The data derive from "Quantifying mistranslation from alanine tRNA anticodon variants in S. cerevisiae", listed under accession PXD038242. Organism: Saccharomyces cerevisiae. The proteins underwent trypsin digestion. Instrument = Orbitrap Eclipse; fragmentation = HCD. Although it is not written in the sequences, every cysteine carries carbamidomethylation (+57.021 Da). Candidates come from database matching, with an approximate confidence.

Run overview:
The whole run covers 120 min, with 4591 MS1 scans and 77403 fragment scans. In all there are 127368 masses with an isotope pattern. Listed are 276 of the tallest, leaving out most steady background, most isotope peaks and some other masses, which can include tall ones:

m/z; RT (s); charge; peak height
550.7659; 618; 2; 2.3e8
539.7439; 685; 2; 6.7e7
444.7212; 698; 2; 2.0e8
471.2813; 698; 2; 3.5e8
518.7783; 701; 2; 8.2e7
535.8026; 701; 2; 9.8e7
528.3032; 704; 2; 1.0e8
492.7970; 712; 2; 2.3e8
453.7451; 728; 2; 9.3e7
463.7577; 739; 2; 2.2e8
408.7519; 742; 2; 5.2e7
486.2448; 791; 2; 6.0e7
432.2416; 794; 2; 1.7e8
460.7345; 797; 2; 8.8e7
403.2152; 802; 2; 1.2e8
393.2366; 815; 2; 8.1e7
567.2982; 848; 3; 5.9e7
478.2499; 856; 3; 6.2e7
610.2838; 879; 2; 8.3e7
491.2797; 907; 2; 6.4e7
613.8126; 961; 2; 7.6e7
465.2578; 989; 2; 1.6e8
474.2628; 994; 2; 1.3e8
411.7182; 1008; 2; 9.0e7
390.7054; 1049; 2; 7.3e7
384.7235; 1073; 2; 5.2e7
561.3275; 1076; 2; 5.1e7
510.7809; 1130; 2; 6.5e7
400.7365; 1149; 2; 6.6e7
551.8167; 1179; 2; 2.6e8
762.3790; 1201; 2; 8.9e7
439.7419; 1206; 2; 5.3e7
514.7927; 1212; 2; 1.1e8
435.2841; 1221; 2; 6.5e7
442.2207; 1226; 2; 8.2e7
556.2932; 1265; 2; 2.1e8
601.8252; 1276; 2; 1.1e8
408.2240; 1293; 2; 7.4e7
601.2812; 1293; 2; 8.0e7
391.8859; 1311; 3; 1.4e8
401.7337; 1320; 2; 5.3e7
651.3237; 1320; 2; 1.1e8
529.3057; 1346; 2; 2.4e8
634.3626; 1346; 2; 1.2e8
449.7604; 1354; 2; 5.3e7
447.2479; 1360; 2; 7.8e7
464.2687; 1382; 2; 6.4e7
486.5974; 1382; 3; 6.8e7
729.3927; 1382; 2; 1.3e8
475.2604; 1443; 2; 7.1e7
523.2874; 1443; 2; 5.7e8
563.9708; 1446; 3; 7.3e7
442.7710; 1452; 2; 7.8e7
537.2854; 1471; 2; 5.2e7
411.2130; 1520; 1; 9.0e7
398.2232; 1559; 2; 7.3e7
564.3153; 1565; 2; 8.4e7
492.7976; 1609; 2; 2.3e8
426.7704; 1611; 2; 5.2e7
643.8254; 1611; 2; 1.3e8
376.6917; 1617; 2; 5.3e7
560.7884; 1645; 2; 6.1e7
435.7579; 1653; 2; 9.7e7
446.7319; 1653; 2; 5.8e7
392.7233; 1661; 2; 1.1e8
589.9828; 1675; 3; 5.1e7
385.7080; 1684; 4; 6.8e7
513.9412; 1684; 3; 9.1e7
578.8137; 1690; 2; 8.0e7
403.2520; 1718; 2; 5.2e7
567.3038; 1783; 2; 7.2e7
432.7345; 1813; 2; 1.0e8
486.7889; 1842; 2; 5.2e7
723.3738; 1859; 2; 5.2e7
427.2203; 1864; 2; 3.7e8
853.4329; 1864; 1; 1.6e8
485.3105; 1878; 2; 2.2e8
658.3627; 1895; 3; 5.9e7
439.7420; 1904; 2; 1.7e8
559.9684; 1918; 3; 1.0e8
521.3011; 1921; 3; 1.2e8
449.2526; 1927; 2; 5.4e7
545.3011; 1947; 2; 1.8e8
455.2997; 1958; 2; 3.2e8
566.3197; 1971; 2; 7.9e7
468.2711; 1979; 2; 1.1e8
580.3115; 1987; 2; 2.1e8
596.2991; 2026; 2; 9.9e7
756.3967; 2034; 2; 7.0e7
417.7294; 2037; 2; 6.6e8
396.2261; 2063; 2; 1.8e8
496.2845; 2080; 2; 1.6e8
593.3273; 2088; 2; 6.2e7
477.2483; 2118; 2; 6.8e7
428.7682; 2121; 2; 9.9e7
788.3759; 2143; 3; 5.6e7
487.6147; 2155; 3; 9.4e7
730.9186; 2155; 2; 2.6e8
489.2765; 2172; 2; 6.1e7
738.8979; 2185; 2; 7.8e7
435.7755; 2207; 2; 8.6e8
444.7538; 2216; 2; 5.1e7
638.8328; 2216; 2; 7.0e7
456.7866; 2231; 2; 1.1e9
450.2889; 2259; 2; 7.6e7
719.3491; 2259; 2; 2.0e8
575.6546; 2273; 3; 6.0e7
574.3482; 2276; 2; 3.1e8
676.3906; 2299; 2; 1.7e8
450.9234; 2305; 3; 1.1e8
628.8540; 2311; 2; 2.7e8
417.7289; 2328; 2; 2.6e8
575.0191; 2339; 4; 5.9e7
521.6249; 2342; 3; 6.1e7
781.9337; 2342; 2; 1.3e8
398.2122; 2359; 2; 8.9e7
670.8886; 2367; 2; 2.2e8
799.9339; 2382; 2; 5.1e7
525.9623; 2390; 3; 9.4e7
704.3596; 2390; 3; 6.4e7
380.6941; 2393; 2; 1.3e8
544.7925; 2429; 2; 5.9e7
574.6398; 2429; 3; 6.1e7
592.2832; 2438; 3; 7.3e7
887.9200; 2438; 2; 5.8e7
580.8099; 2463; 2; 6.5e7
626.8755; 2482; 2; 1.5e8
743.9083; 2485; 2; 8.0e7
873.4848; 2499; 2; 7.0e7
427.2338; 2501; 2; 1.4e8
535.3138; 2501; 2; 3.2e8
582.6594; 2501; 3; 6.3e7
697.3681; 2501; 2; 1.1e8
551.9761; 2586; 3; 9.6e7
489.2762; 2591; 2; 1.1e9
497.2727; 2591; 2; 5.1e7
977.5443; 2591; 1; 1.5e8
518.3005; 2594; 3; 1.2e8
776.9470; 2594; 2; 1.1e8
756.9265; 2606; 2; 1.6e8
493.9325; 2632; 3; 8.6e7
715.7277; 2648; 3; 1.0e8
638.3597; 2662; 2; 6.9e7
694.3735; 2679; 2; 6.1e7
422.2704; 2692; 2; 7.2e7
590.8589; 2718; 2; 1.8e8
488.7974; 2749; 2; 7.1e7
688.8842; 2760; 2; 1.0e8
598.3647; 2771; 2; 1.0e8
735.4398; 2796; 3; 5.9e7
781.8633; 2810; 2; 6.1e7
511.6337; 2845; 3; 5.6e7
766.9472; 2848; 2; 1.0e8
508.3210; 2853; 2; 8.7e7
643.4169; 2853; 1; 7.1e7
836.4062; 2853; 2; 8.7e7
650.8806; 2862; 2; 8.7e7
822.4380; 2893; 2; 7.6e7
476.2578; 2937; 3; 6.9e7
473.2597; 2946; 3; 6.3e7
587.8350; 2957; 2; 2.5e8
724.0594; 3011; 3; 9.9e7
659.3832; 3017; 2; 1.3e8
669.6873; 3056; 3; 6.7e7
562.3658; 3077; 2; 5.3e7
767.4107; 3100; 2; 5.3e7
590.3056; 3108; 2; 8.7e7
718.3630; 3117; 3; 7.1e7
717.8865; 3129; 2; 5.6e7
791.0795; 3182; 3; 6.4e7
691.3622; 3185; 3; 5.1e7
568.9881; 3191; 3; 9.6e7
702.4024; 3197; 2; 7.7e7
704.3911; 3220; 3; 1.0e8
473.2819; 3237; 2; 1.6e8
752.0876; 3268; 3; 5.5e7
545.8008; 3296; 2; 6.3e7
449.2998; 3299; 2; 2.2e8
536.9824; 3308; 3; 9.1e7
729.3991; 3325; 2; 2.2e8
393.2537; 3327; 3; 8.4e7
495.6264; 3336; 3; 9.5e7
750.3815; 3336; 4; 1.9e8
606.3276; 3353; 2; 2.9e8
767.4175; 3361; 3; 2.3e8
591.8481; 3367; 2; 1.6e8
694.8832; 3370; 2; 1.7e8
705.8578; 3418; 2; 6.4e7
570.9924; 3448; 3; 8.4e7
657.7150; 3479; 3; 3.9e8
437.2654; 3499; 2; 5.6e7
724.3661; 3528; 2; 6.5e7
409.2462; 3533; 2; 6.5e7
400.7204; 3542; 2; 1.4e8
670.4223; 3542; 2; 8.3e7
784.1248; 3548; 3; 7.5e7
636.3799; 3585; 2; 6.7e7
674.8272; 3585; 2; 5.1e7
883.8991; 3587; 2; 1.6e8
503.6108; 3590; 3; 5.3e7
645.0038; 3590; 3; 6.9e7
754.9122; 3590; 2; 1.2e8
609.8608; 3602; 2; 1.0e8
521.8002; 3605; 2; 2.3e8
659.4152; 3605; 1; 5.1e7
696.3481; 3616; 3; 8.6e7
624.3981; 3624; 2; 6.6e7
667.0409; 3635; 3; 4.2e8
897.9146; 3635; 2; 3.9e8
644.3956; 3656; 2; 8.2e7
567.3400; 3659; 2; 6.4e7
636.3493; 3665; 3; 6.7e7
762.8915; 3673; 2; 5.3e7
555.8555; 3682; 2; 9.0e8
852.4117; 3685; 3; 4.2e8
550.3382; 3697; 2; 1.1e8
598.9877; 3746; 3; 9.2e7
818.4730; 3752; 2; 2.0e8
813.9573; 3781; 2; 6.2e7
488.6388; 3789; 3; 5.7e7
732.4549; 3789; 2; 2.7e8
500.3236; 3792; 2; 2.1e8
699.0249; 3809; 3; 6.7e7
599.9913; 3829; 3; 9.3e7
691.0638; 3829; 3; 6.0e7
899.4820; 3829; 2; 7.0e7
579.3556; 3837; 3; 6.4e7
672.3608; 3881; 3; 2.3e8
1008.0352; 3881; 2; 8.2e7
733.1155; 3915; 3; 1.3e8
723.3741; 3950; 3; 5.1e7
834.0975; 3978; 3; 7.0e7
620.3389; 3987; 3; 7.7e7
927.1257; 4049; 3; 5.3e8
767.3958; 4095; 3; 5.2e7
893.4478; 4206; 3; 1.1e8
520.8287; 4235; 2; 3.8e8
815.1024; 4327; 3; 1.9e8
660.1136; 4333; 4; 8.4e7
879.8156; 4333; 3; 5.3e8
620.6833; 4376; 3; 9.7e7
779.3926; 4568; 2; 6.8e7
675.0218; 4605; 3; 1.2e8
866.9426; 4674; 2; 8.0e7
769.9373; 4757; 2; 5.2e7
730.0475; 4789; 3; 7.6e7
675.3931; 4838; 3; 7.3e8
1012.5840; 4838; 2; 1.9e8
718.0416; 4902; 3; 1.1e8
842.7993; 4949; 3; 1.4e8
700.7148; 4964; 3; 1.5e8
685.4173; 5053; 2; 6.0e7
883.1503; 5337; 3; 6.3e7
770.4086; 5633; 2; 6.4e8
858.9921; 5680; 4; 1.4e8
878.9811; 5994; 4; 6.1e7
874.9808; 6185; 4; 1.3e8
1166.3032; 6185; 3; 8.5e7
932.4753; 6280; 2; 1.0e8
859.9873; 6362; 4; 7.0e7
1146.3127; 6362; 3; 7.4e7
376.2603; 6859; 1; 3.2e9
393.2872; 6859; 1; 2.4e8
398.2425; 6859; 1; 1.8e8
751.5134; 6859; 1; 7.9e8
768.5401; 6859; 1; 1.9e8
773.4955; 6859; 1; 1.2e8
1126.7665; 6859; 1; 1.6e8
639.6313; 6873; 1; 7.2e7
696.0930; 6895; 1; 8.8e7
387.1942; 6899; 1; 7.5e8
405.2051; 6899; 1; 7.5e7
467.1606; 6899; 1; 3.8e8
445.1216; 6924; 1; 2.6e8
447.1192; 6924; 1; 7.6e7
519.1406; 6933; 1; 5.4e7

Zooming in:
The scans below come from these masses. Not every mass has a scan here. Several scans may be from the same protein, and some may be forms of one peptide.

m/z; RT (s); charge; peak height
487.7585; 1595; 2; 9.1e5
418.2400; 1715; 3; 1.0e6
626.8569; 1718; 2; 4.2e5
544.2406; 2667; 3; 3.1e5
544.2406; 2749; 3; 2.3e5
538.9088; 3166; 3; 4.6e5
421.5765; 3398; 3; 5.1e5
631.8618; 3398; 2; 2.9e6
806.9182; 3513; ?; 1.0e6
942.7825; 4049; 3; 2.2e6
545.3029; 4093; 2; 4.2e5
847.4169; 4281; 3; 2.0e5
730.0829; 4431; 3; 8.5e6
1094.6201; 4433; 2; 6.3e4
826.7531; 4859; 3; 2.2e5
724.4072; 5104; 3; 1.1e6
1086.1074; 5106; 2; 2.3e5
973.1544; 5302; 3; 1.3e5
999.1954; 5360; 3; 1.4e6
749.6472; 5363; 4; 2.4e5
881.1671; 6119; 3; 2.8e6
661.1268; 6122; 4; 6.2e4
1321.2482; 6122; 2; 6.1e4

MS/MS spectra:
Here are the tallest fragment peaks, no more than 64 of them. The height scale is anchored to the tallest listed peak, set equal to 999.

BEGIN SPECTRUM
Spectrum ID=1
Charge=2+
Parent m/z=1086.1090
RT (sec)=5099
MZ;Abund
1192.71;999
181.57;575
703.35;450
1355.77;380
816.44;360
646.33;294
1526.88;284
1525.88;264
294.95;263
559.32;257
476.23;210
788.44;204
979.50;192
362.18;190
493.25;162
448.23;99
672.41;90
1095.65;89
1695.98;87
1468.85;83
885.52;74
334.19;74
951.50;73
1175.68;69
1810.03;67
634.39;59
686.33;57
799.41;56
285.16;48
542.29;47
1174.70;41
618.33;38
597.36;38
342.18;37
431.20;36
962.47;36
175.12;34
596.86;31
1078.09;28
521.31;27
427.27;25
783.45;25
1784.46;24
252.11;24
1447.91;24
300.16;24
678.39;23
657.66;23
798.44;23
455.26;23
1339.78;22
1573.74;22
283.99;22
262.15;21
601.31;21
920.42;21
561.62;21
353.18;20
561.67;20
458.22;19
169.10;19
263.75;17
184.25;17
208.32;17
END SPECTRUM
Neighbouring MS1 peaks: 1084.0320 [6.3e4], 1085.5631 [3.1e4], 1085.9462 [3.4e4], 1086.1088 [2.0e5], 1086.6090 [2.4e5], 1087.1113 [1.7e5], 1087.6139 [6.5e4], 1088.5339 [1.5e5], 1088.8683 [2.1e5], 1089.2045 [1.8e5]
Matched peaks: 175.12 (y1), 252.11 (int(HN)), 262.15 (y2), 285.16 (int(NK(+42.01))), 334.19 (a3), 342.18 (int(NK(+42.01)G)), 362.18 (b3), 448.23 (a4), 455.26 (int(NK(+42.01)GI)), 476.23 (b4), 521.31 (int(PPINV)), 542.29 (y5-17), 559.32 (y5), 596.86 (y11^2+), 597.36 (y11^2+ iso1), 618.33 (a5), 634.39 (int(PPINVL)), 646.33 (b5), 672.41 (y6), 678.39 (y12^2+), 686.33 (b6-17), 703.35 (b6), 788.44 (a7), 799.41 (b7-17), 816.44 (b7), 885.52 (y8), 951.50 (a8), 962.47 (b8-17), 979.50 (b8), 1095.65 (y10), 1174.70 (y11-18), 1175.68 (y11-17), 1192.71 (y11), 1355.77 (y12), 1468.85 (y13), 1525.88 (y14), 1526.88 (y14 iso1), 1695.98 (y15), 1810.03 (y16)
Candidate: (-17.03)-QLHNK(+42.01)GIYPPINVLPSLSR, 99%
Source protein: V-type proton ATPase subunit B (VMA2, P16140)

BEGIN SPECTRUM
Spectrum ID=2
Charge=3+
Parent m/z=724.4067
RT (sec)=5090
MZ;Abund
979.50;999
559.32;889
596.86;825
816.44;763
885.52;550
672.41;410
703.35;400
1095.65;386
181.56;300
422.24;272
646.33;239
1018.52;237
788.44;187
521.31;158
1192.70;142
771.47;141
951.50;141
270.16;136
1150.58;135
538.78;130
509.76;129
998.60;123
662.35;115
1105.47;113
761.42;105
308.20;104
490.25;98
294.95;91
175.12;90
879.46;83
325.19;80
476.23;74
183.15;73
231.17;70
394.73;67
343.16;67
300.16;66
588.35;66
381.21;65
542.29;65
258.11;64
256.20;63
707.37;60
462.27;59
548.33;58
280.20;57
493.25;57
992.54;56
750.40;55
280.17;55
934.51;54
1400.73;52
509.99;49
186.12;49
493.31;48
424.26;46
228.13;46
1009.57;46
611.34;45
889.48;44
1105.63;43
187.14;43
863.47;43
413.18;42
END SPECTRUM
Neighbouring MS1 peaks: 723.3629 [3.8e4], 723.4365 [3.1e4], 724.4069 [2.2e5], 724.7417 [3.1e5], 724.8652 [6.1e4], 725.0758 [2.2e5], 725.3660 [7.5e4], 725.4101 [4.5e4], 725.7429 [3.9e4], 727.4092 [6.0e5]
Same neutral mass as scan 1, in a different charge state and at about the same time. Recurring here: scan 1's b8, y1, y5, y6, y8, y10, y11 and y11^2+.
Matched peaks: 175.12 (y1), 228.13 (int(K(+42.01)G)), 280.17 (y5^2+), 308.20 (int(PPI)), 325.19 (int(PIN)), 422.24 (int(PPIN)), 424.26 (int(PINV)), 462.27 (y4), 476.23 (b4), 490.25 (b8^2+), 521.31 (int(PPINV)), 538.78 (b9^2+), 542.29 (y5-17), 548.33 (y10^2+), 559.32 (y5), 588.35 (y11-17^2+), 596.86 (y11^2+), 646.33 (b5), 672.41 (y6), 703.35 (b6), 750.40 (b13^2+), 771.47 (y7), 788.44 (a7), 816.44 (b7), 885.52 (y8), 951.50 (a8), 979.50 (b8), 998.60 (y9), 1095.65 (y10), 1192.70 (y11), 1400.73 (b12)
Candidate: (-17.03)-QLHNK(+42.01)GIYPPINVLPSLSR, 99%
Source protein: V-type proton ATPase subunit B (VMA2, P16140)

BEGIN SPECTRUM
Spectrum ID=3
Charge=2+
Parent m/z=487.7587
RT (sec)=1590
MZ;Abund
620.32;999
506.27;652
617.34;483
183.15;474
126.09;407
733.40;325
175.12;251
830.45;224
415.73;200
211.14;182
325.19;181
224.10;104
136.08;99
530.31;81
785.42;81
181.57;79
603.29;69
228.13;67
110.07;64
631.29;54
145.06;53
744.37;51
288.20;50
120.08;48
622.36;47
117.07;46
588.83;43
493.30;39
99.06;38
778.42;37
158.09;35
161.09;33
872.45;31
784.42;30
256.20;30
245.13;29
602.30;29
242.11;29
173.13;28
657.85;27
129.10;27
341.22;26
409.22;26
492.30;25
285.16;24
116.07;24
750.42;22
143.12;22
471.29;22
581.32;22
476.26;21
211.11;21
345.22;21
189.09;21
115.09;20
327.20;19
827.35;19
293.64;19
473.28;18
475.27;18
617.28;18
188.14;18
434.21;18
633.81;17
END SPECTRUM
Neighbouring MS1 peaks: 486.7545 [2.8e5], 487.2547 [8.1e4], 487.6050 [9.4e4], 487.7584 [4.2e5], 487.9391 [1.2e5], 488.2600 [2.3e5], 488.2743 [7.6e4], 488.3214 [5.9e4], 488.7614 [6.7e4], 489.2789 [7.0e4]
Matched peaks: 117.07 (a2), 136.08 (imm. Y), 145.06 (b2), 158.09 (y1-17), 175.12 (y1), 183.15 (int(PI-28)), 211.14 (int(PI)), 224.10 (b3-18), 228.13 (int(IN)), 242.11 (b3), 245.13 (y4-17^2+), 325.19 (int(PIN)), 409.22 (y3), 415.73 (y7^2+), 506.27 (y4), 603.29 (y5-17), 620.32 (y5), 733.40 (y6), 830.45 (y7)
Candidate: GSPINPYAR, 99%
Source protein: V-type proton ATPase subunit B (VMA2, P16140)

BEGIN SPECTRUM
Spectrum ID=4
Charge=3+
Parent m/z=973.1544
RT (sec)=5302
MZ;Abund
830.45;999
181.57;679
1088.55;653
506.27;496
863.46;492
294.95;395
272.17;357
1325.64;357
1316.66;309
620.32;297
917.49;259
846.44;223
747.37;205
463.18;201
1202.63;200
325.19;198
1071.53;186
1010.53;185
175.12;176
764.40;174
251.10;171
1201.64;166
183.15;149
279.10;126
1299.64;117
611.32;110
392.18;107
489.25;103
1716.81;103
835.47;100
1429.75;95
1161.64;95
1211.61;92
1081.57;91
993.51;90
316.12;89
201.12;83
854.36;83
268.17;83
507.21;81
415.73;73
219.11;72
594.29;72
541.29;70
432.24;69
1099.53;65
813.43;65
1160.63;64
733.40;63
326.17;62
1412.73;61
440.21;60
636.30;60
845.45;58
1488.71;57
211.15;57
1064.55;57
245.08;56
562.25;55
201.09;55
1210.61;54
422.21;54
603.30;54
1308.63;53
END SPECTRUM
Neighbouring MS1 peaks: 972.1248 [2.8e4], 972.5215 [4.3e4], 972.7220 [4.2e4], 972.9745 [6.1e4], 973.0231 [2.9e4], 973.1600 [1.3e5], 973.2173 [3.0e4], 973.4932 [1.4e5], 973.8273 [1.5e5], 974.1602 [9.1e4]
Relative to scan 3, the neutral mass is about 1942.94 Da heavier. Shared peaks include that scan's y1, y4, y5, y6, y7 and y7^2+.
Matched peaks: 175.12 (y1), 183.15 (a2), 201.09 (int(AE)), 211.15 (b2), 219.11 (int(FA)), 245.08 (int(ED)), 251.10 (int(DY-28)), 268.17 (int(PK(+42.01))), 279.10 (int(DY)), 316.12 (int(AED)), 325.19 (int(GPK(+42.01))), 326.17 (b3), 392.18 (int(DYL)), 415.73 (y7^2+), 422.21 (b4-18), 432.24 (b8^2+), 440.21 (b4), 463.18 (int(FAED)), 489.25 (y4-17), 506.27 (y4), 507.21 (int(DYLD)), 541.29 (b10^2+), 594.29 (b6), 603.30 (y5-17), 620.32 (y5), 733.40 (y6), 747.37 (b7-17), 764.40 (b7), 813.43 (y7-17), 830.45 (y7), 835.47 (a8), 845.45 (b8-18), 846.44 (b8-17), 863.46 (b8), 917.49 (y8), 993.51 (b9-17), 1010.53 (b9), 1064.55 (b10-17), 1071.53 (y10-17), 1081.57 (b10), 1088.55 (y10), 1201.64 (y11), 1202.63 (y11 iso1), 1210.61 (b11), 1299.64 (y12-17), 1316.66 (y12), 1325.64 (b12), 1412.73 (y13-17), 1429.75 (y13), 1488.71 (b13), 1716.81 (b15)
Candidate: PIDNGPK(+42.01)VFAEDYLDINGSPINPYAR, 99%
Source protein: V-type proton ATPase subunit B (VMA2, P16140)

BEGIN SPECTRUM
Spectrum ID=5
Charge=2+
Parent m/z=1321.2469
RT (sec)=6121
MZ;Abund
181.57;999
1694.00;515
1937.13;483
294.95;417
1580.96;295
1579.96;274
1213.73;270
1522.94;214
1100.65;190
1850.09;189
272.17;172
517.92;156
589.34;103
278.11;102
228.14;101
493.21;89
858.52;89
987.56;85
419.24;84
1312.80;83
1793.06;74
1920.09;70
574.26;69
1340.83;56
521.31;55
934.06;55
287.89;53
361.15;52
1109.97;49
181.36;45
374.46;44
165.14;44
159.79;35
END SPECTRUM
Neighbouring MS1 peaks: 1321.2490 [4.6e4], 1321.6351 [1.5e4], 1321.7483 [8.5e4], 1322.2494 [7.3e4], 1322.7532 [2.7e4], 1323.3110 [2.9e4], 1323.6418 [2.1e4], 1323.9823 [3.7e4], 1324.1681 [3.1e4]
Matched peaks: 228.14 (b2), 272.17 (y2), 278.11 (int(NY)), 419.24 (y3), 493.21 (int(NYNT)), 589.34 (y4), 858.52 (y6), 987.56 (y7), 1100.65 (y8), 1213.73 (y9), 1312.80 (y10), 1522.94 (y12), 1579.96 (y13), 1580.96 (y13 iso1), 1694.00 (y14), 1793.06 (y15), 1850.09 (y16), 1920.09 (y17-17), 1937.13 (y17)
Candidate: LNYNTVSGVNGPLVILEK(+42.01)VK(+42.01)FPR, 90%
Source protein: V-type proton ATPase subunit B (VMA2, P16140)

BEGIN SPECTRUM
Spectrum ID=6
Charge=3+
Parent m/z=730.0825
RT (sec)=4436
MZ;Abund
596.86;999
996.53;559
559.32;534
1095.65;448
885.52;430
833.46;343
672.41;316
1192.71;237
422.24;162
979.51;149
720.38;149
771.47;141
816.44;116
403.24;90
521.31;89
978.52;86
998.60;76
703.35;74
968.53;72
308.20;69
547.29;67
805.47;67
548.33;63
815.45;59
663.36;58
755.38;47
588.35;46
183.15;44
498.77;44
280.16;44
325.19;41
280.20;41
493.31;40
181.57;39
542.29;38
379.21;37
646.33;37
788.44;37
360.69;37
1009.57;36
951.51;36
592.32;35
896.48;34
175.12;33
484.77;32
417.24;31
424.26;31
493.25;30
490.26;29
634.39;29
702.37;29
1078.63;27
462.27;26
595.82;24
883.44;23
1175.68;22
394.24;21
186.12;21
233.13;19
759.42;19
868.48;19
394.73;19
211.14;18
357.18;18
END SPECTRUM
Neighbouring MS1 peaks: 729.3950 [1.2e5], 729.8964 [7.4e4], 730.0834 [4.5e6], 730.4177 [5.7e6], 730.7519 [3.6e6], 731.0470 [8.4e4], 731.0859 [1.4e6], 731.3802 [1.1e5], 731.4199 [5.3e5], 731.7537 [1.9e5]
Against scan 1, the neutral mass is about 17.02 Da heavier. Shared peaks include that scan's y1, y5, y6, y8, y10, y11 and y11^2+. Shifted by that mass: scan 1's b3 to 379.21, b4 to 493.25, b5 to 663.36, b6 to 720.38, b7 to 833.46.
Matched peaks: 175.12 (y1), 183.15 (int(PI-28)), 211.14 (int(PI)), 280.16 (y5^2+), 308.20 (int(PPI)), 325.19 (int(PIN)), 360.69 (b6^2+), 379.21 (b3), 417.24 (b7^2+), 422.24 (int(PPIN)), 424.26 (int(PINV)), 462.27 (y4), 490.26 (b8-17^2+), 493.25 (b4), 498.77 (b8^2+), 521.31 (int(PPINV)), 542.29 (y5-17), 547.29 (b9^2+), 548.33 (y10^2+), 559.32 (y5), 588.35 (y11-17^2+), 595.82 (b10^2+), 596.86 (y11^2+), 634.39 (int(PPINVL)), 646.33 (b5-17), 663.36 (b5), 672.41 (y6), 702.37 (b6-18), 703.35 (b6-17), 720.38 (b6), 771.47 (y7), 805.47 (a7), 815.45 (b14^2+), 816.44 (b7-17), 833.46 (b7), 885.52 (y8), 968.53 (a8), 978.52 (b8-18), 979.51 (b8-17), 996.53 (b8), 998.60 (y9), 1078.63 (y10-17), 1095.65 (y10), 1175.68 (y11-17), 1192.71 (y11)
Candidate: QLHNK(+42.01)GIYPPINVLPSLSR, 99%
Source protein: V-type proton ATPase subunit B (VMA2, P16140)

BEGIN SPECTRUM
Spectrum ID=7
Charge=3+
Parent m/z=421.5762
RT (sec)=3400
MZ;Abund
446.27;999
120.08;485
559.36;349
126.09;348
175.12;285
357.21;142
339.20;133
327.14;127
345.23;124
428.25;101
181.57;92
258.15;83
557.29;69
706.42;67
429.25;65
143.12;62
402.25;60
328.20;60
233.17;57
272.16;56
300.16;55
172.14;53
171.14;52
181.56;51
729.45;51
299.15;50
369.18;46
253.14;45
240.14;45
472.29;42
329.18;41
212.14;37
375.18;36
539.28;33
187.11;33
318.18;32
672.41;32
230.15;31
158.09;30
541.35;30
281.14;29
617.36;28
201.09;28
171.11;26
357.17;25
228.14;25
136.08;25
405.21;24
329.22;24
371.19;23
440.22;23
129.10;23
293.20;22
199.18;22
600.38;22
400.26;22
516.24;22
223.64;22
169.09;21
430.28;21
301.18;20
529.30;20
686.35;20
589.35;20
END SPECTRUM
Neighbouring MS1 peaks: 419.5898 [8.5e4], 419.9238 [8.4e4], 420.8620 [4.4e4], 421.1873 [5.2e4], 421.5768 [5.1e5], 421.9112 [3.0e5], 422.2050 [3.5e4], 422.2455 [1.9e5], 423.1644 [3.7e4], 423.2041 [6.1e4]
Matched peaks: 120.08 (imm. F), 126.09 (imm. K(ac)-17), 143.12 (a1), 158.09 (y1-17), 171.11 (int(VA)), 175.12 (y1), 187.11 (int(SV)), 201.09 (int(AE)), 223.64 (y3^2+), 230.15 (a2), 240.14 (b2-18), 258.15 (b2), 272.16 (int(TK(+42.01))), 300.16 (int(VAE)), 328.20 (y2-17), 329.22 (a3), 339.20 (b3-18), 345.23 (y2), 357.21 (b3), 400.26 (a4), 428.25 (b4), 429.25 (y3-17), 446.27 (y3), 529.30 (a5), 539.28 (b5-18), 541.35 (y4-18), 557.29 (b5), 559.36 (y4), 686.35 (b6-18), 706.42 (y5)
Candidate: K(+42.01)SVAEFITK(+42.01)R, 90%
Source protein: Alanine aminotransferase, mitochondrial (ALT1, P52893)

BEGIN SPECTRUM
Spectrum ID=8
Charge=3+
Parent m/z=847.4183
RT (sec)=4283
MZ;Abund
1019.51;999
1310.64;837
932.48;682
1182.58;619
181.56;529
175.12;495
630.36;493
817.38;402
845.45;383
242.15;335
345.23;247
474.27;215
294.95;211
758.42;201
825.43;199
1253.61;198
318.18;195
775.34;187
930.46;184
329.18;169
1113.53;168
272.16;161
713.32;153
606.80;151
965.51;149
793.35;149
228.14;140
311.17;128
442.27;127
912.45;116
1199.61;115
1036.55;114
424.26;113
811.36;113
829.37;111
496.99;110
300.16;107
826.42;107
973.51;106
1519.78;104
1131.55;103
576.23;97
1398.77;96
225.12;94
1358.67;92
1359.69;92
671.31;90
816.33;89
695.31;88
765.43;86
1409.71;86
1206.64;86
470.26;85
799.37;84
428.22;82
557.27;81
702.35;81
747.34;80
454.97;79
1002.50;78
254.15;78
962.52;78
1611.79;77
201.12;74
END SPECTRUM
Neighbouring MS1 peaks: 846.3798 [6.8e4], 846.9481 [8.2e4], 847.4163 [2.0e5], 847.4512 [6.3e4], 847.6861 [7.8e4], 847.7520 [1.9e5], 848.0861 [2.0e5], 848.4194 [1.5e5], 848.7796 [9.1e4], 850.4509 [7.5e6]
Matched peaks: 175.12 (y1), 201.12 (int(SL)), 225.12 (b2-17), 228.14 (int(IGG)), 242.15 (b2), 300.16 (int(EGI)), 311.17 (b3-18), 329.18 (b3), 345.23 (y3), 424.26 (b4-18), 442.27 (b4), 474.27 (y4), 557.27 (b11-18^2+), 606.80 (b12-18^2+), 630.36 (y6), 702.35 (b6), 758.42 (y7), 799.37 (b7-18), 817.38 (b7), 845.45 (y8), 912.45 (b8-18), 930.46 (b8), 932.48 (y9), 1019.51 (y10), 1113.53 (b11-18), 1131.55 (b11), 1182.58 (y11), 1253.61 (y12), 1310.64 (y13), 1358.67 (b14), 1409.71 (y14)
Candidate: AK(+42.01)SLMEDIGGSVGAYSSSQGVEGIR, 95%
Source protein: Alanine aminotransferase, mitochondrial (ALT1, P52893)

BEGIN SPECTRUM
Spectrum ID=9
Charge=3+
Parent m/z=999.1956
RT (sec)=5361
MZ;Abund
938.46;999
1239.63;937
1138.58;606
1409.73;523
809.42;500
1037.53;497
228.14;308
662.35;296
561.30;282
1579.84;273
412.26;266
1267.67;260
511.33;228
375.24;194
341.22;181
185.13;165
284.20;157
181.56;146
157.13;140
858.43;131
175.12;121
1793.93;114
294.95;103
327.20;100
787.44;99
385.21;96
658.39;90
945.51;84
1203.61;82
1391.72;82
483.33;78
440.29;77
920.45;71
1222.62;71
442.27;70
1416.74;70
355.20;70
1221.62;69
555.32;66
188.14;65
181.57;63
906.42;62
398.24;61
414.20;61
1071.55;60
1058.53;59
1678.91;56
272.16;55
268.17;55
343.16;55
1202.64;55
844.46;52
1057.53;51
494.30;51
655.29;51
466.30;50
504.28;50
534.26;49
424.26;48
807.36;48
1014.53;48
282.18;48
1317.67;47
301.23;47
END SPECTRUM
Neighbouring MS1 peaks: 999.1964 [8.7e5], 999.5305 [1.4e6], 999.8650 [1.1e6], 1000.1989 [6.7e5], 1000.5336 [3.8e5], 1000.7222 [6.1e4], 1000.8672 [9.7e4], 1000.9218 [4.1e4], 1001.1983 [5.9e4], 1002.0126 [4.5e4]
Matched peaks: 157.13 (a2), 175.12 (y1), 185.13 (b2), 228.14 (int(VQ)), 272.16 (int(K(+42.01)T)), 284.20 (b3), 327.20 (int(VQV)), 341.22 (int(K(+42.01)K(+42.01))), 375.24 (y3), 385.21 (int(DVK(+42.01))), 412.26 (b4), 424.26 (int(K(+42.01)K(+42.01)T-18)), 440.29 (int(VK(+42.01)K(+42.01))), 442.27 (int(K(+42.01)K(+42.01)T)), 483.33 (a5), 494.30 (b5-17), 504.28 (y4), 511.33 (b5), 555.32 (int(DVK(+42.01)K(+42.01))), 561.30 (y5), 658.39 (b6), 662.35 (y6), 787.44 (b7), 809.42 (y7), 844.46 (b8), 920.45 (y8-18), 938.46 (y8), 945.51 (b9), 1014.53 (b10-18), 1037.53 (y9), 1071.55 (b11-18), 1138.58 (y10), 1202.64 (b12), 1221.62 (y11-18), 1222.62 (y11-18 iso1), 1239.63 (y11), 1317.67 (b13), 1391.72 (y12-18), 1409.73 (y12), 1416.74 (b14), 1579.84 (y13), 1678.91 (y14), 1793.93 (y15)
Candidate: AIVQVFEGTSGIDVK(+42.01)K(+42.01)TTVEFTGESLR, 90%
Source protein: V-type proton ATPase subunit B (VMA2, P16140)

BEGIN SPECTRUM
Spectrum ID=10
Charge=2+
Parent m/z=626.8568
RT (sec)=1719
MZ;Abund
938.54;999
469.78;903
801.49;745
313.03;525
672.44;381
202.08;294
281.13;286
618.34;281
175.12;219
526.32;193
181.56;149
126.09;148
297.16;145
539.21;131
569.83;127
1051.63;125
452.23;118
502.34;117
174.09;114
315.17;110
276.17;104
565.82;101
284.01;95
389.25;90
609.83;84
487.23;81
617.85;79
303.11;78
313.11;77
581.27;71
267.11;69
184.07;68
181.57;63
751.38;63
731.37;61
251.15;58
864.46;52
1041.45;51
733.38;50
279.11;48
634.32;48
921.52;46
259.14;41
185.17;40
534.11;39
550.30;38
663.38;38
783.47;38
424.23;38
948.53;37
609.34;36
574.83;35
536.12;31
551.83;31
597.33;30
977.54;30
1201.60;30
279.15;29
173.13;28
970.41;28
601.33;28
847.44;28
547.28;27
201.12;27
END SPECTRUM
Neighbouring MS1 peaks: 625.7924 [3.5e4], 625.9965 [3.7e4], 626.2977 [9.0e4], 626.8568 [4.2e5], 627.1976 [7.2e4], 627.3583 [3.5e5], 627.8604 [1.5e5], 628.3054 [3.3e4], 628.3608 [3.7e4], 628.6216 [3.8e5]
Matched peaks: 126.09 (imm. K(ac)-17), 173.13 (int(SI-28)), 174.09 (a2), 175.12 (y1), 184.07 (b2-18), 201.12 (int(SI)), 202.08 (b2), 251.15 (int(IH)), 259.14 (y2-17), 267.11 (int(HE)), 276.17 (y2), 297.16 (b3-18), 315.17 (b3), 389.25 (y3), 424.23 (a4), 452.23 (b4), 469.78 (y7^2+), 502.34 (y4), 526.32 (y8^2+), 550.30 (int(IHEK(+42.01))), 569.83 (y9^2+), 581.27 (b5), 617.85 (prec-18^2+), 618.34 (prec-17^2+), 672.44 (y5), 751.38 (b6), 783.47 (y6-18), 801.49 (y6), 847.44 (b7-17), 864.46 (b7), 921.52 (y7-17), 938.54 (y7), 977.54 (b8), 1051.63 (y8)
Candidate: NSIHEK(+42.01)LITR, 99%
Source protein: Alanine aminotransferase, mitochondrial (ALT1, P52893)

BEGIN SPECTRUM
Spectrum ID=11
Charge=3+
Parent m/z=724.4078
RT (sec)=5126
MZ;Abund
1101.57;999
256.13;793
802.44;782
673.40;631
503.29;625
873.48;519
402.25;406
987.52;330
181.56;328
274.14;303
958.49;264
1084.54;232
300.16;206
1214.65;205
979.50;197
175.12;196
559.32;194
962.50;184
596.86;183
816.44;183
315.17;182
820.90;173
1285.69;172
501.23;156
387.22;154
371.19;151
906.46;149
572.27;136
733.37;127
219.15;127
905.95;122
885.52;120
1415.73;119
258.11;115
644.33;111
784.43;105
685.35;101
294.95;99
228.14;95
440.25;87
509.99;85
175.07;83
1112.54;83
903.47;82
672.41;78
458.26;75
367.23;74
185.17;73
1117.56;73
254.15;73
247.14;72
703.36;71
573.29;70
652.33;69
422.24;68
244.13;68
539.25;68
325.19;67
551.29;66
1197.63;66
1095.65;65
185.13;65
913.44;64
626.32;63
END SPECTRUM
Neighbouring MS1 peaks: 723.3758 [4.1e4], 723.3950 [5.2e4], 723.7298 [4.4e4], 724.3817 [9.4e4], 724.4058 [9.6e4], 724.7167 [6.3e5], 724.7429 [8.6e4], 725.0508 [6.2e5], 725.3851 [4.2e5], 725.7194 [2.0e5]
The same neutral mass as scan 1, at another charge and at about the same time. The peaks in common include scan 1's b7, b8, y1, y5, y6, y8, y10 and y11^2+.
Matched peaks: 175.12 (y1), 559.32 (y5), 596.86 (y11^2+), 672.41 (y6), 703.36 (b6), 816.44 (b7), 885.52 (y8), 979.50 (b8), 1095.65 (y10)
Candidate: (-17.03)-QLHNK(+42.01)GIYPPINVLPSLSR, 90%
Source protein: V-type proton ATPase subunit B (VMA2, P16140)

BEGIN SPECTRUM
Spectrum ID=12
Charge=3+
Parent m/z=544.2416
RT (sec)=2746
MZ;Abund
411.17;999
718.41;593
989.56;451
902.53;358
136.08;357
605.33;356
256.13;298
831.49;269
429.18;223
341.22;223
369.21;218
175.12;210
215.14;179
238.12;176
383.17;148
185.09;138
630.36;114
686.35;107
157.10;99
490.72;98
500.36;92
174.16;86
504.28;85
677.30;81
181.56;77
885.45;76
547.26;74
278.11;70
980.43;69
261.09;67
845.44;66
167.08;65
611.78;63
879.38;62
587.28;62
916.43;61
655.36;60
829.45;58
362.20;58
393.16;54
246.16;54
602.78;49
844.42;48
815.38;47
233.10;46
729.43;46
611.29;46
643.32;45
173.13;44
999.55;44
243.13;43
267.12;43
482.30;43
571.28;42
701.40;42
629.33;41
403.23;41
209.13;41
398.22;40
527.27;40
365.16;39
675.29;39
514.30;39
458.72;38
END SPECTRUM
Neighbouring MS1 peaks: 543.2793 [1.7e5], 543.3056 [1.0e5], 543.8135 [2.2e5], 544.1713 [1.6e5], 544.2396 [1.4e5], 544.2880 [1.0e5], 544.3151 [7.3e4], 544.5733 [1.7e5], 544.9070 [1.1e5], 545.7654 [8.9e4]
Matched peaks: 136.08 (imm. Y), 175.12 (y1), 278.11 (b3), 458.72 (y8-64^2+), 490.72 (y8^2+), 547.26 (y9^2+), 602.78 (y10-18^2+), 611.29 (y5-64), 611.78 (y10^2+), 675.29 (y5), 677.30 (y11^2+), 815.38 (y7-64), 879.38 (y7), 916.43 (y8-64), 980.43 (y8)
Candidate: GGYMELTGFSHEM(+15.99)R, 90%
Source protein: Alanine aminotransferase, mitochondrial (ALT1, P52893)

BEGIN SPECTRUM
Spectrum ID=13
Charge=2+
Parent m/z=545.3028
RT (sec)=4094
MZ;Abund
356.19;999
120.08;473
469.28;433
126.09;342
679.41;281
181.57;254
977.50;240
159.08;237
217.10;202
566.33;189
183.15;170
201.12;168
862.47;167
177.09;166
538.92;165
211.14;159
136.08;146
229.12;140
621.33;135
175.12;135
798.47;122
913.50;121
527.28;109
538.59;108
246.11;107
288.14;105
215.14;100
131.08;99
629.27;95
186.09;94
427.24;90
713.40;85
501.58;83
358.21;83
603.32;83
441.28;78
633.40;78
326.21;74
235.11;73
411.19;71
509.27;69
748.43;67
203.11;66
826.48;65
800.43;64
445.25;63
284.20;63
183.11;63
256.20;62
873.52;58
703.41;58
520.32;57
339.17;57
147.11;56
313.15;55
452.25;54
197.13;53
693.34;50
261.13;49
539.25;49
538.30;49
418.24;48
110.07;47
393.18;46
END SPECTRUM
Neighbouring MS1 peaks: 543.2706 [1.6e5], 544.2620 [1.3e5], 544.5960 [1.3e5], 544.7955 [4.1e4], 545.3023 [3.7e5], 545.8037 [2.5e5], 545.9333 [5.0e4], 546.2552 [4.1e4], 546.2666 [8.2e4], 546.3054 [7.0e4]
Matched peaks: 120.08 (imm. F), 126.09 (imm. K(ac)-17), 159.08 (y2-18), 177.09 (y2), 183.15 (int(IP-28)), 186.09 (b2), 211.14 (int(IP)), 217.10 (int(FS-18)), 235.11 (int(FS)), 246.11 (y3-18), 256.20 (int(K(+42.01)I-28)), 284.20 (int(K(+42.01)I)), 339.17 (b3-17), 356.19 (b3), 358.21 (int(PIF)), 393.18 (y4-18), 411.19 (y4), 441.28 (a4), 445.25 (int(PIFS)), 452.25 (b4-17), 469.28 (b4), 566.33 (b5), 603.32 (y6-18), 621.33 (y6), 679.41 (b6), 826.48 (b7)
Candidate: GQK(+42.01)IPIFSAS, 99%
Source protein: V-type proton ATPase subunit B (VMA2, P16140)

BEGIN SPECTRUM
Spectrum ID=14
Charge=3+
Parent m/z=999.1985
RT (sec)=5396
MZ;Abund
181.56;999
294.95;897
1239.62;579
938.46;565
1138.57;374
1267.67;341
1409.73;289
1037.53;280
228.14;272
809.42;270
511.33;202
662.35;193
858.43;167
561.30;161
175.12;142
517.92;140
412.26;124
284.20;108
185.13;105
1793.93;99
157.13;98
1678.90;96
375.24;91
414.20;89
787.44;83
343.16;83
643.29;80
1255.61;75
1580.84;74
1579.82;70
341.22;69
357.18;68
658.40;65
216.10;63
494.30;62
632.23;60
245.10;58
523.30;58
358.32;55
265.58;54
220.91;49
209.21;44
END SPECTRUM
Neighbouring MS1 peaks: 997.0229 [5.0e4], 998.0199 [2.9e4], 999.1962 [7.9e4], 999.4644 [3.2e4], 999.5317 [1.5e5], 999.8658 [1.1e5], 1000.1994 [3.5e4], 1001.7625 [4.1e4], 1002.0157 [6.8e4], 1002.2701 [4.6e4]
Same precursor as scan 9. Shared peaks include that scan's y8, y9, y10, y11, y12, y13, y14 and y15.
Matched peaks: 157.13 (a2), 175.12 (y1), 185.13 (b2), 228.14 (int(VQ)), 284.20 (b3), 341.22 (int(K(+42.01)K(+42.01))), 375.24 (y3), 412.26 (b4), 494.30 (b5-17), 511.33 (b5), 561.30 (y5), 658.40 (b6), 662.35 (y6), 787.44 (b7), 809.42 (y7), 938.46 (y8), 1037.53 (y9), 1138.57 (y10), 1239.62 (y11), 1409.73 (y12), 1579.82 (y13), 1580.84 (y13 iso1), 1678.90 (y14), 1793.93 (y15)
Candidate: AIVQVFEGTSGIDVK(+42.01)K(+42.01)TTVEFTGESLR, 90%
Source protein: V-type proton ATPase subunit B (VMA2, P16140)

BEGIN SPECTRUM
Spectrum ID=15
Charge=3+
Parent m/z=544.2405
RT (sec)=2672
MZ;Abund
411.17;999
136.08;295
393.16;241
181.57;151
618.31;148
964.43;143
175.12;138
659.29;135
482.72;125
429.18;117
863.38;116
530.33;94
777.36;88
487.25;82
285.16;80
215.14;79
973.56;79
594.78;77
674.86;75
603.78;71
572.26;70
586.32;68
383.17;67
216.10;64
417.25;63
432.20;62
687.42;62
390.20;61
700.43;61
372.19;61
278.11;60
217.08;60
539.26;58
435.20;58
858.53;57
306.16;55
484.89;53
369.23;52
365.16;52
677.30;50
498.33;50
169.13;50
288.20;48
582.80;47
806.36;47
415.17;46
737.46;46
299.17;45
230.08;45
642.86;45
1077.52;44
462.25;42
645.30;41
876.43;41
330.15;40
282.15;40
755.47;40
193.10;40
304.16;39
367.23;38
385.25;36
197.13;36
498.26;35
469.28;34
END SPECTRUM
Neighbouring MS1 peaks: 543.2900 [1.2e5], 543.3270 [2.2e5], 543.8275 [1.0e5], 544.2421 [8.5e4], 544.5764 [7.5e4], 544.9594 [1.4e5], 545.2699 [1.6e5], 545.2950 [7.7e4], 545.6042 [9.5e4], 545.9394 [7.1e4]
Same precursor as scan 12. A modification may sit on another residue here, which would move the fragments between the two sites. Recurring here: scan 12's b3, y1 and y11^2+.
Matched peaks: 136.08 (imm. Y), 175.12 (y1), 278.11 (b3), 306.16 (y2), 330.15 (y5^2+), 432.20 (y7^2+), 435.20 (y3), 482.72 (y8^2+), 539.26 (y9^2+), 572.26 (y4), 594.78 (y10-18^2+), 603.78 (y10^2+), 645.30 (y11-64^2+), 659.29 (y5), 677.30 (y11^2+), 806.36 (y6), 863.38 (y7), 964.43 (y8), 1077.52 (y9)
Candidate: GGYM(+15.99)ELTGFSHEMR, 99%
Source protein: Alanine aminotransferase, mitochondrial (ALT1, P52893)

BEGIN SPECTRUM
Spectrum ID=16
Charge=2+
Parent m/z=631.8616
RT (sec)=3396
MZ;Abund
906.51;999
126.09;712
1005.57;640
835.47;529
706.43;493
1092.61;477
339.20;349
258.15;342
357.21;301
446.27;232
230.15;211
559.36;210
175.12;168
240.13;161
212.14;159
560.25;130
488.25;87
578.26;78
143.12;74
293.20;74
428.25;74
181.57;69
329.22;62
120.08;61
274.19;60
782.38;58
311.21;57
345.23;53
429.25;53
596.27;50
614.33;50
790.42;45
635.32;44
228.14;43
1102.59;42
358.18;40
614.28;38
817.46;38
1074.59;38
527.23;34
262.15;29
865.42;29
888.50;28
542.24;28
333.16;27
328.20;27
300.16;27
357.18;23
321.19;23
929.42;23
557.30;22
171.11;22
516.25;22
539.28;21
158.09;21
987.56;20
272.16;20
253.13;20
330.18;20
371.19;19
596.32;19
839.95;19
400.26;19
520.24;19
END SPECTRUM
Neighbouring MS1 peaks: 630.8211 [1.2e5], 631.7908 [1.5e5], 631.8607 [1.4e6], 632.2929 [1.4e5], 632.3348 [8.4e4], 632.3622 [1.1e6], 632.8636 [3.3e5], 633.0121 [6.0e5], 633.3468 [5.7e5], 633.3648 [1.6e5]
Same neutral mass as scan 7, in a different charge state and at about the same time. Shared peaks include that scan's b3, b4, b5, y1, y2, y3, y4 and y5.
Matched peaks: 120.08 (imm. F), 126.09 (imm. K(ac)-17), 143.12 (a1), 158.09 (y1-17), 171.11 (int(VA)), 175.12 (y1), 230.15 (a2), 240.13 (b2-18), 258.15 (b2), 272.16 (int(TK(+42.01))), 300.16 (int(VAE)), 328.20 (y2-17), 329.22 (a3), 339.20 (b3-18), 345.23 (y2), 357.21 (b3), 400.26 (a4), 428.25 (b4), 429.25 (y3-17), 446.27 (y3), 539.28 (b5-18), 557.30 (b5), 559.36 (y4), 706.43 (y5), 835.47 (y6), 888.50 (y7-18), 906.51 (y7), 987.56 (y8-18), 1005.57 (y8), 1074.59 (y9-18), 1092.61 (y9)
Candidate: K(+42.01)SVAEFITK(+42.01)R, 90%
Source protein: Alanine aminotransferase, mitochondrial (ALT1, P52893)

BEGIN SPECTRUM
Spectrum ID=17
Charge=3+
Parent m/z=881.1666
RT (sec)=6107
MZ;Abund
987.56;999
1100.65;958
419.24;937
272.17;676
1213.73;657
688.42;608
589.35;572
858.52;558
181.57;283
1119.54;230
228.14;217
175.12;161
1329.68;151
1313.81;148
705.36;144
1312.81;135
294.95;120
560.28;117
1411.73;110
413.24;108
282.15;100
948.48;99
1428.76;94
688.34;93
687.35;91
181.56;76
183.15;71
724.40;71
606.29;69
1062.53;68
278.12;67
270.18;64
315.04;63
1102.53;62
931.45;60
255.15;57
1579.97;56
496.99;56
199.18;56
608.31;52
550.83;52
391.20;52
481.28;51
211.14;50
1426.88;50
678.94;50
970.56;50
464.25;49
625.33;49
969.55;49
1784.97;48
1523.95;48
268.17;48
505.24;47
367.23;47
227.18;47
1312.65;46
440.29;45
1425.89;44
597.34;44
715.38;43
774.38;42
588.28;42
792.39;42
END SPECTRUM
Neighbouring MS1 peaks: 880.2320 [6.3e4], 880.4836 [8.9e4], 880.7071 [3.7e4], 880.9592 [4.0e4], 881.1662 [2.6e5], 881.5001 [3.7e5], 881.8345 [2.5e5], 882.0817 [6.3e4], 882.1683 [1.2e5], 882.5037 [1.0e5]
Same neutral mass as scan 5, in a different charge state and at about the same time. The peaks in common include scan 5's y3, y4, y6, y7, y8, y9, y10 and y13.
Matched peaks: 175.12 (y1), 183.15 (int(PL-28)), 199.18 (int(IL-28)), 211.14 (int(PL)), 227.18 (int(IL)), 228.14 (b2), 255.15 (y2-17), 268.17 (int(GPL)), 270.18 (int(K(+42.01)V)), 272.17 (y2), 278.12 (int(NY)), 367.23 (int(GPLV)), 391.20 (b3), 413.24 (int(LEK(+42.01))), 419.24 (y3), 440.29 (int(K(+42.01)VK(+42.01))), 505.24 (b4), 550.83 (y8^2+), 588.28 (b5-18), 589.35 (y4), 606.29 (b5), 687.35 (b6-18), 688.42 (y5), 705.36 (b6), 774.38 (b7-18), 792.39 (b7), 858.52 (y6), 931.45 (b9-17), 948.48 (b9), 969.55 (y7-18), 970.56 (y7-18 iso1), 987.56 (y7), 1062.53 (b10), 1100.65 (y8), 1102.53 (b11-17), 1119.54 (b11), 1213.73 (y9), 1312.65 (b13-17), 1312.81 (y10), 1313.81 (y10 iso1), 1329.68 (b13), 1411.73 (b14-17), 1425.89 (y11), 1426.88 (y11 iso1), 1428.76 (b14), 1579.97 (y13)
Candidate: LNYNTVSGVNGPLVILEK(+42.01)VK(+42.01)FPR, 90%
Source protein: V-type proton ATPase subunit B (VMA2, P16140)

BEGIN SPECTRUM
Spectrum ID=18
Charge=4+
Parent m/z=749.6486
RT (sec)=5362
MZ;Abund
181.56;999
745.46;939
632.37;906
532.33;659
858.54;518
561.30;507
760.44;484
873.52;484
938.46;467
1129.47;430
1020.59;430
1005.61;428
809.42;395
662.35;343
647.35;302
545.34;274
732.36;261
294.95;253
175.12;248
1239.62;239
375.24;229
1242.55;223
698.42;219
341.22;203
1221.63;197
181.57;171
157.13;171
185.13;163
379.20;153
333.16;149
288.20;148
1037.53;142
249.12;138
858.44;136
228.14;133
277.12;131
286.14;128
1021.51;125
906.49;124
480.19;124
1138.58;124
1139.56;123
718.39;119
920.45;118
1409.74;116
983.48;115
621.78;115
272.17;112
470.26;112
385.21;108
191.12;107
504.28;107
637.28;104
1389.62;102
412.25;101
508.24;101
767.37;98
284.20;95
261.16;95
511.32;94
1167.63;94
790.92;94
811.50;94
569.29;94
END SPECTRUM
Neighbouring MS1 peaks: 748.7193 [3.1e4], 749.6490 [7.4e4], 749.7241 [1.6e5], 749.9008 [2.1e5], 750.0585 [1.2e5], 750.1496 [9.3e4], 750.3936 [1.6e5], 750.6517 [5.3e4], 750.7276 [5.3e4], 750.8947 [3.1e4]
Same neutral mass as scan 9, in a different charge state and at about the same time. Shared peaks include that scan's y5, y6, y7, y8, y9, y10, y11 and y12.
Matched peaks: 157.13 (a2), 175.12 (y1), 185.13 (b2), 284.20 (b3), 286.14 (int(GID)), 288.20 (y2), 341.22 (int(IVQ)), 375.24 (y3), 385.21 (int(DVK(+42.01))), 412.25 (b4), 504.28 (y4), 511.32 (b5), 561.30 (y5), 662.35 (y6), 809.42 (y7), 920.45 (y8-18), 938.46 (y8), 1037.53 (y9), 1138.58 (y10), 1167.63 (b21^2+), 1221.63 (y11-18), 1239.62 (y11), 1409.74 (y12)
Candidate: AIVQVFEGTSGIDVK(+42.01)K(+42.01)TTVEFTGESLR, 85%
Source protein: V-type proton ATPase subunit B (VMA2, P16140)

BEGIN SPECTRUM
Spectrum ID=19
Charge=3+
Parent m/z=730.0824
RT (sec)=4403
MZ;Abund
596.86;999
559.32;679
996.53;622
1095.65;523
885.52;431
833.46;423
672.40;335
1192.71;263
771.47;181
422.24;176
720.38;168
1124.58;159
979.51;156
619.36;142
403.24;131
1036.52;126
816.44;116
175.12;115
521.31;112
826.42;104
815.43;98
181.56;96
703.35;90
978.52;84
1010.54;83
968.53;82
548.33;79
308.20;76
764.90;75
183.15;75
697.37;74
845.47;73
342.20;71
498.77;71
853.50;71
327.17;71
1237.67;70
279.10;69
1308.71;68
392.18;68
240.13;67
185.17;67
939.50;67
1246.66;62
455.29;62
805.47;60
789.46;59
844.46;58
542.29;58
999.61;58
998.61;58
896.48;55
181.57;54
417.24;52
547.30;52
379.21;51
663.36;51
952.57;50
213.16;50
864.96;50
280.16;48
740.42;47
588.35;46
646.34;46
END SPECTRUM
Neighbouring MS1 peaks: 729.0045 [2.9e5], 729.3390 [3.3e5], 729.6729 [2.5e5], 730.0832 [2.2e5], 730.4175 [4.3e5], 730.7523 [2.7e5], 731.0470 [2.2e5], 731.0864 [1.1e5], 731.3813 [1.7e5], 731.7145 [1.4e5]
The same precursor as scan 6. Shared peaks include that scan's y6, y7, y8, y9, y10, y10^2+, y11 and y11^2+.
Matched peaks: 175.12 (y1), 185.17 (int(VL-28)), 213.16 (int(VL)), 280.16 (y5^2+), 308.20 (int(PPI)), 379.21 (b3), 417.24 (b7^2+), 422.24 (int(PPIN)), 498.77 (b8^2+), 521.31 (int(PPINV)), 542.29 (y5-17), 547.30 (b9^2+), 548.33 (y10^2+), 559.32 (y5), 588.35 (y11-17^2+), 596.86 (y11^2+), 646.34 (b5-17), 663.36 (b5), 672.40 (y6), 703.35 (b6-17), 720.38 (b6), 771.47 (y7), 805.47 (a7), 816.44 (b7-17), 833.46 (b7), 885.52 (y8), 968.53 (a8), 978.52 (b8-18), 979.51 (b8-17), 996.53 (b8), 998.61 (y9), 999.61 (y9 iso1), 1095.65 (y10), 1192.71 (y11)
Candidate: QLHNK(+42.01)GIYPPINVLPSLSR, 99%
Source protein: V-type proton ATPase subunit B (VMA2, P16140)
Likely co-fragmented peptide: YDIAVTGYALNALEGHSQLR, charge 3, m/z 731.05; its peaks: 279.10 (b2), 392.18 (b3), 697.37 (y6), 826.42 (y7), 939.50 (y8), 1010.54 (y9), 1124.58 (y10), 1237.67 (y11), 1308.71 (y12)

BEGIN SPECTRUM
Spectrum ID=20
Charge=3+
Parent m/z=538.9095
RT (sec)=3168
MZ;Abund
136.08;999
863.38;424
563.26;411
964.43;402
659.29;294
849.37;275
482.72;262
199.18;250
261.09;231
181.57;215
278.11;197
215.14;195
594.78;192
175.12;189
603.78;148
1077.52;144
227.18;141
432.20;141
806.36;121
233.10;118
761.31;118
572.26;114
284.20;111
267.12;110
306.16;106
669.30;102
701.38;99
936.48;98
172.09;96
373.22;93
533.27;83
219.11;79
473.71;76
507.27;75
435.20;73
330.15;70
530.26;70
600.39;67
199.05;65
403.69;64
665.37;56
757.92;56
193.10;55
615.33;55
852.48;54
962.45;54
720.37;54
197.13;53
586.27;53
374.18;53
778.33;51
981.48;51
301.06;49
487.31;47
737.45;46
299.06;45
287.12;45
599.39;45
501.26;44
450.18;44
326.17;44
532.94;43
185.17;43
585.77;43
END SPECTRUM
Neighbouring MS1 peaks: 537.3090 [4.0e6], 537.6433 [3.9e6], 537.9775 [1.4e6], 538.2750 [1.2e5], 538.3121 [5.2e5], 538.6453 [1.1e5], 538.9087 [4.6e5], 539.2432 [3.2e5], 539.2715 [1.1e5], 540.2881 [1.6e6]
Against scan 15, the neutral mass is about 15.99 Da lighter. Recurring here: that scan's y5^2+, y6, y7, y7^2+, y8, y8^2+, y9 and y10^2+. Moved by the same mass, divided by the ion's charge: scan 15's y11^2+ to 669.30.
Matched peaks: 136.08 (imm. Y), 175.12 (y1), 197.13 (int(LT-18)), 215.14 (int(LT)), 233.10 (int(ME-28)), 261.09 (int(ME)), 278.11 (b3), 306.16 (y2), 330.15 (y5^2+), 374.18 (int(MEL)), 403.69 (y6^2+), 432.20 (y7^2+), 435.20 (y3), 473.71 (y8-18^2+), 482.72 (y8^2+), 530.26 (y9-18^2+), 572.26 (y4), 594.78 (y10-18^2+), 603.78 (y10^2+), 659.29 (y5), 669.30 (y11^2+), 806.36 (y6), 863.38 (y7), 964.43 (y8), 1077.52 (y9)
Candidate: GGYMELTGFSHEMR, 99%
Source protein: Alanine aminotransferase, mitochondrial (ALT1, P52893)

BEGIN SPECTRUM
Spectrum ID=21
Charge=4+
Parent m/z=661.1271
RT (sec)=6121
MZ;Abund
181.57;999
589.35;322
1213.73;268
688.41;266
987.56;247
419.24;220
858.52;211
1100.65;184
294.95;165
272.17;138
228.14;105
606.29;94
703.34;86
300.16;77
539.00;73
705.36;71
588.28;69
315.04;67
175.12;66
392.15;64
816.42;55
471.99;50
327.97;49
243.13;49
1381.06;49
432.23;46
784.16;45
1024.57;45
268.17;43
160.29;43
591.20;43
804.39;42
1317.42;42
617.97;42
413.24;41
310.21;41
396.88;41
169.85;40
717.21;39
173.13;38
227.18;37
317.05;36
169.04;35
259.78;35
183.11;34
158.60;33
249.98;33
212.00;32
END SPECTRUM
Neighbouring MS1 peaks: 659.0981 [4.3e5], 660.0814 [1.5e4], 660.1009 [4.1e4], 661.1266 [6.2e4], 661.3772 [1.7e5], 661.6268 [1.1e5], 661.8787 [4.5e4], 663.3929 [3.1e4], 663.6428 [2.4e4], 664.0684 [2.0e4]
Same neutral mass as scan 5, at another charge and at about the same time. Recurring here: scan 5's b2, y2, y3, y4, y6, y7, y8 and y9.
Matched peaks: 175.12 (y1), 227.18 (int(IL)), 228.14 (b2), 243.13 (int(LE)), 268.17 (int(GPL)), 272.17 (y2), 300.16 (int(EK(+42.01))), 310.21 (int(PLV)), 413.24 (int(LEK(+42.01))), 419.24 (y3), 588.28 (b5-18), 589.35 (y4), 606.29 (b5), 688.41 (y5), 705.36 (b6), 858.52 (y6), 987.56 (y7), 1100.65 (y8), 1213.73 (y9)
Candidate: LNYNTVSGVNGPLVILEK(+42.01)VK(+42.01)FPR, 90%
Source protein: V-type proton ATPase subunit B (VMA2, P16140)

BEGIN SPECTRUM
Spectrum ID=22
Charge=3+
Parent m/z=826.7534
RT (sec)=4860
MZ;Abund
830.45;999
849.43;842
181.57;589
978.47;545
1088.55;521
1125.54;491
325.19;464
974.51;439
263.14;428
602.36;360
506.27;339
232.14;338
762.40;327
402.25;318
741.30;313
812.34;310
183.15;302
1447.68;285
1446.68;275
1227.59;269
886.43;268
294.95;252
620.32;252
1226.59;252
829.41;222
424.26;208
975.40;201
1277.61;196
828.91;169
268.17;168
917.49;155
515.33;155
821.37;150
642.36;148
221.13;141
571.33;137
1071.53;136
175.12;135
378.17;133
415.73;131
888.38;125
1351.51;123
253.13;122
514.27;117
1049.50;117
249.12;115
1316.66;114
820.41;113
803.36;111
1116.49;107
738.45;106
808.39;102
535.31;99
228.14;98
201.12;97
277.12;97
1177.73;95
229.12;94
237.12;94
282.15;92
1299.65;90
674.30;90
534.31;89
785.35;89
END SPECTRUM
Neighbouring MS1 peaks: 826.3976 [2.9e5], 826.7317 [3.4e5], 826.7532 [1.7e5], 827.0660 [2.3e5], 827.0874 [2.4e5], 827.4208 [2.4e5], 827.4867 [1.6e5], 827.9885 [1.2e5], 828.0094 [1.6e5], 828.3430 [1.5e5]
Against scan 4, the neutral mass is about 439.20 Da lighter. Shared peaks include scan 4's y1, y4, y5, y7, y7^2+, y8, y10 and y12. Shifted by that mass: that scan's b7 to 325.19 (b3 here), b8 to 424.26 (b4 here), b9 to 571.33 (b5 here), b10 to 642.36 (b6 here), b12 to 886.43 (b8 here).
Matched peaks: 175.12 (y1), 325.19 (b3), 415.73 (y7^2+), 424.26 (b4), 506.27 (y4), 571.33 (b5), 620.32 (y5), 642.36 (b6), 830.45 (y7), 886.43 (b8), 917.49 (y8), 974.51 (y9), 978.47 (b18-17^2+), 1049.50 (b9), 1071.53 (y10-17), 1088.55 (y10), 1277.61 (b11), 1299.65 (y12-17), 1316.66 (y12)
Candidate: GPK(+42.01)VFAEDYLDINGSPINPYAR, 98%
Source protein: V-type proton ATPase subunit B (VMA2, P16140)

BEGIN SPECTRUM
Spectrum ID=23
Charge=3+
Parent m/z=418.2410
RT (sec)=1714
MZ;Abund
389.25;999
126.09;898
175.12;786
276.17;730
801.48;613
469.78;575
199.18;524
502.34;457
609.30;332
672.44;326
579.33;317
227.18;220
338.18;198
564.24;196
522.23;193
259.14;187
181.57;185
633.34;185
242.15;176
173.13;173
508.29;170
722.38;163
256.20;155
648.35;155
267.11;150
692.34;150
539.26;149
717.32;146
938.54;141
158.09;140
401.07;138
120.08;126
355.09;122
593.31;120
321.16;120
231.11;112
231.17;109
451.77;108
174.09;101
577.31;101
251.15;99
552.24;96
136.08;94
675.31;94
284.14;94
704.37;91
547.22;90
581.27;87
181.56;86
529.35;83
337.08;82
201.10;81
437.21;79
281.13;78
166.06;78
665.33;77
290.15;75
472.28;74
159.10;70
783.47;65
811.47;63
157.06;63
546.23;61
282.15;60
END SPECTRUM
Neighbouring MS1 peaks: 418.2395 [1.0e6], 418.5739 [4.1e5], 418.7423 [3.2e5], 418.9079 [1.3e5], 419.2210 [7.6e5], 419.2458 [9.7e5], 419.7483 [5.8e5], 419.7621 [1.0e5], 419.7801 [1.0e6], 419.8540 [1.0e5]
The same neutral mass as scan 10, at another charge and at about the same time. Recurring here: scan 10's y1, y2, y3, y4, y5, y6, y7 and y7^2+.
Matched peaks: 126.09 (imm. K(ac)-17), 158.09 (y1-17), 174.09 (a2), 175.12 (y1), 199.18 (int(LI-28)), 227.18 (int(LI)), 251.15 (int(IH)), 259.14 (y2-17), 267.11 (int(HE)), 276.17 (y2), 338.18 (int(SIH)), 389.25 (y3), 437.21 (int(HEK(+42.01))), 469.78 (y7^2+), 502.34 (y4), 564.24 (b5-17), 581.27 (b5), 672.44 (y5), 783.47 (y6-18), 801.48 (y6), 938.54 (y7)
Candidate: NSIHEK(+42.01)LITR, 99%
Source protein: Alanine aminotransferase, mitochondrial (ALT1, P52893)

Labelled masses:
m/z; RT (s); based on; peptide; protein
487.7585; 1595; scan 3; GSPINPYAR; VMA2
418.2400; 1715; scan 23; NSIHEK(+42.01)LITR; ALT1
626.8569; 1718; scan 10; NSIHEK(+42.01)LITR; ALT1
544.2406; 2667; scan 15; GGYM(+15.99)ELTGFSHEMR; ALT1
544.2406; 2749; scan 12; GGYMELTGFSHEM(+15.99)R; ALT1
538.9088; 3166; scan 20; GGYMELTGFSHEMR; ALT1
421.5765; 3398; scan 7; K(+42.01)SVAEFITK(+42.01)R; ALT1
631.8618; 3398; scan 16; K(+42.01)SVAEFITK(+42.01)R; ALT1
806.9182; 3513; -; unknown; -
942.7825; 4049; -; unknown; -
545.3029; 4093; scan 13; GQK(+42.01)IPIFSAS; VMA2
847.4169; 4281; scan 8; AK(+42.01)SLMEDIGGSVGAYSSSQGVEGIR; ALT1
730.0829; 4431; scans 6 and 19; QLHNK(+42.01)GIYPPINVLPSLSR; VMA2
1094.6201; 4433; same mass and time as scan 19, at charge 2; QLHNK(+42.01)GIYPPINVLPSLSR; VMA2
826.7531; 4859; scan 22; GPK(+42.01)VFAEDYLDINGSPINPYAR; VMA2
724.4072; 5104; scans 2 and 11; (-17.03)-QLHNK(+42.01)GIYPPINVLPSLSR; VMA2
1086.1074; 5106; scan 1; (-17.03)-QLHNK(+42.01)GIYPPINVLPSLSR; VMA2
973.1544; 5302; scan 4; PIDNGPK(+42.01)VFAEDYLDINGSPINPYAR; VMA2
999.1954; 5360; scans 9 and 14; AIVQVFEGTSGIDVK(+42.01)K(+42.01)TTVEFTGESLR; VMA2
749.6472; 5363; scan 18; AIVQVFEGTSGIDVK(+42.01)K(+42.01)TTVEFTGESLR; VMA2
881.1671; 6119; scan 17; LNYNTVSGVNGPLVILEK(+42.01)VK(+42.01)FPR; VMA2
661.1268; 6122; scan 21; LNYNTVSGVNGPLVILEK(+42.01)VK(+42.01)FPR; VMA2
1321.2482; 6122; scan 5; LNYNTVSGVNGPLVILEK(+42.01)VK(+42.01)FPR; VMA2

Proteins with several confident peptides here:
- Scans 1, 2, 3, 4, 5, 6, 9, 11, 13, 14, 17, 18, 19, 21 and 22: 7 peptides of V-type proton ATPase subunit B (VMA2, P16140). These scans cover residues 26-48, 75-101, 119-144, 167-176 and 363-381 of its 517 residues.
- Scans 7, 8, 10, 12, 15, 16, 20 and 23: 4 peptides of Alanine aminotransferase, mitochondrial (ALT1, P52893). These scans cover residues 207-241, 422-435 and 478-487 of its 592 residues.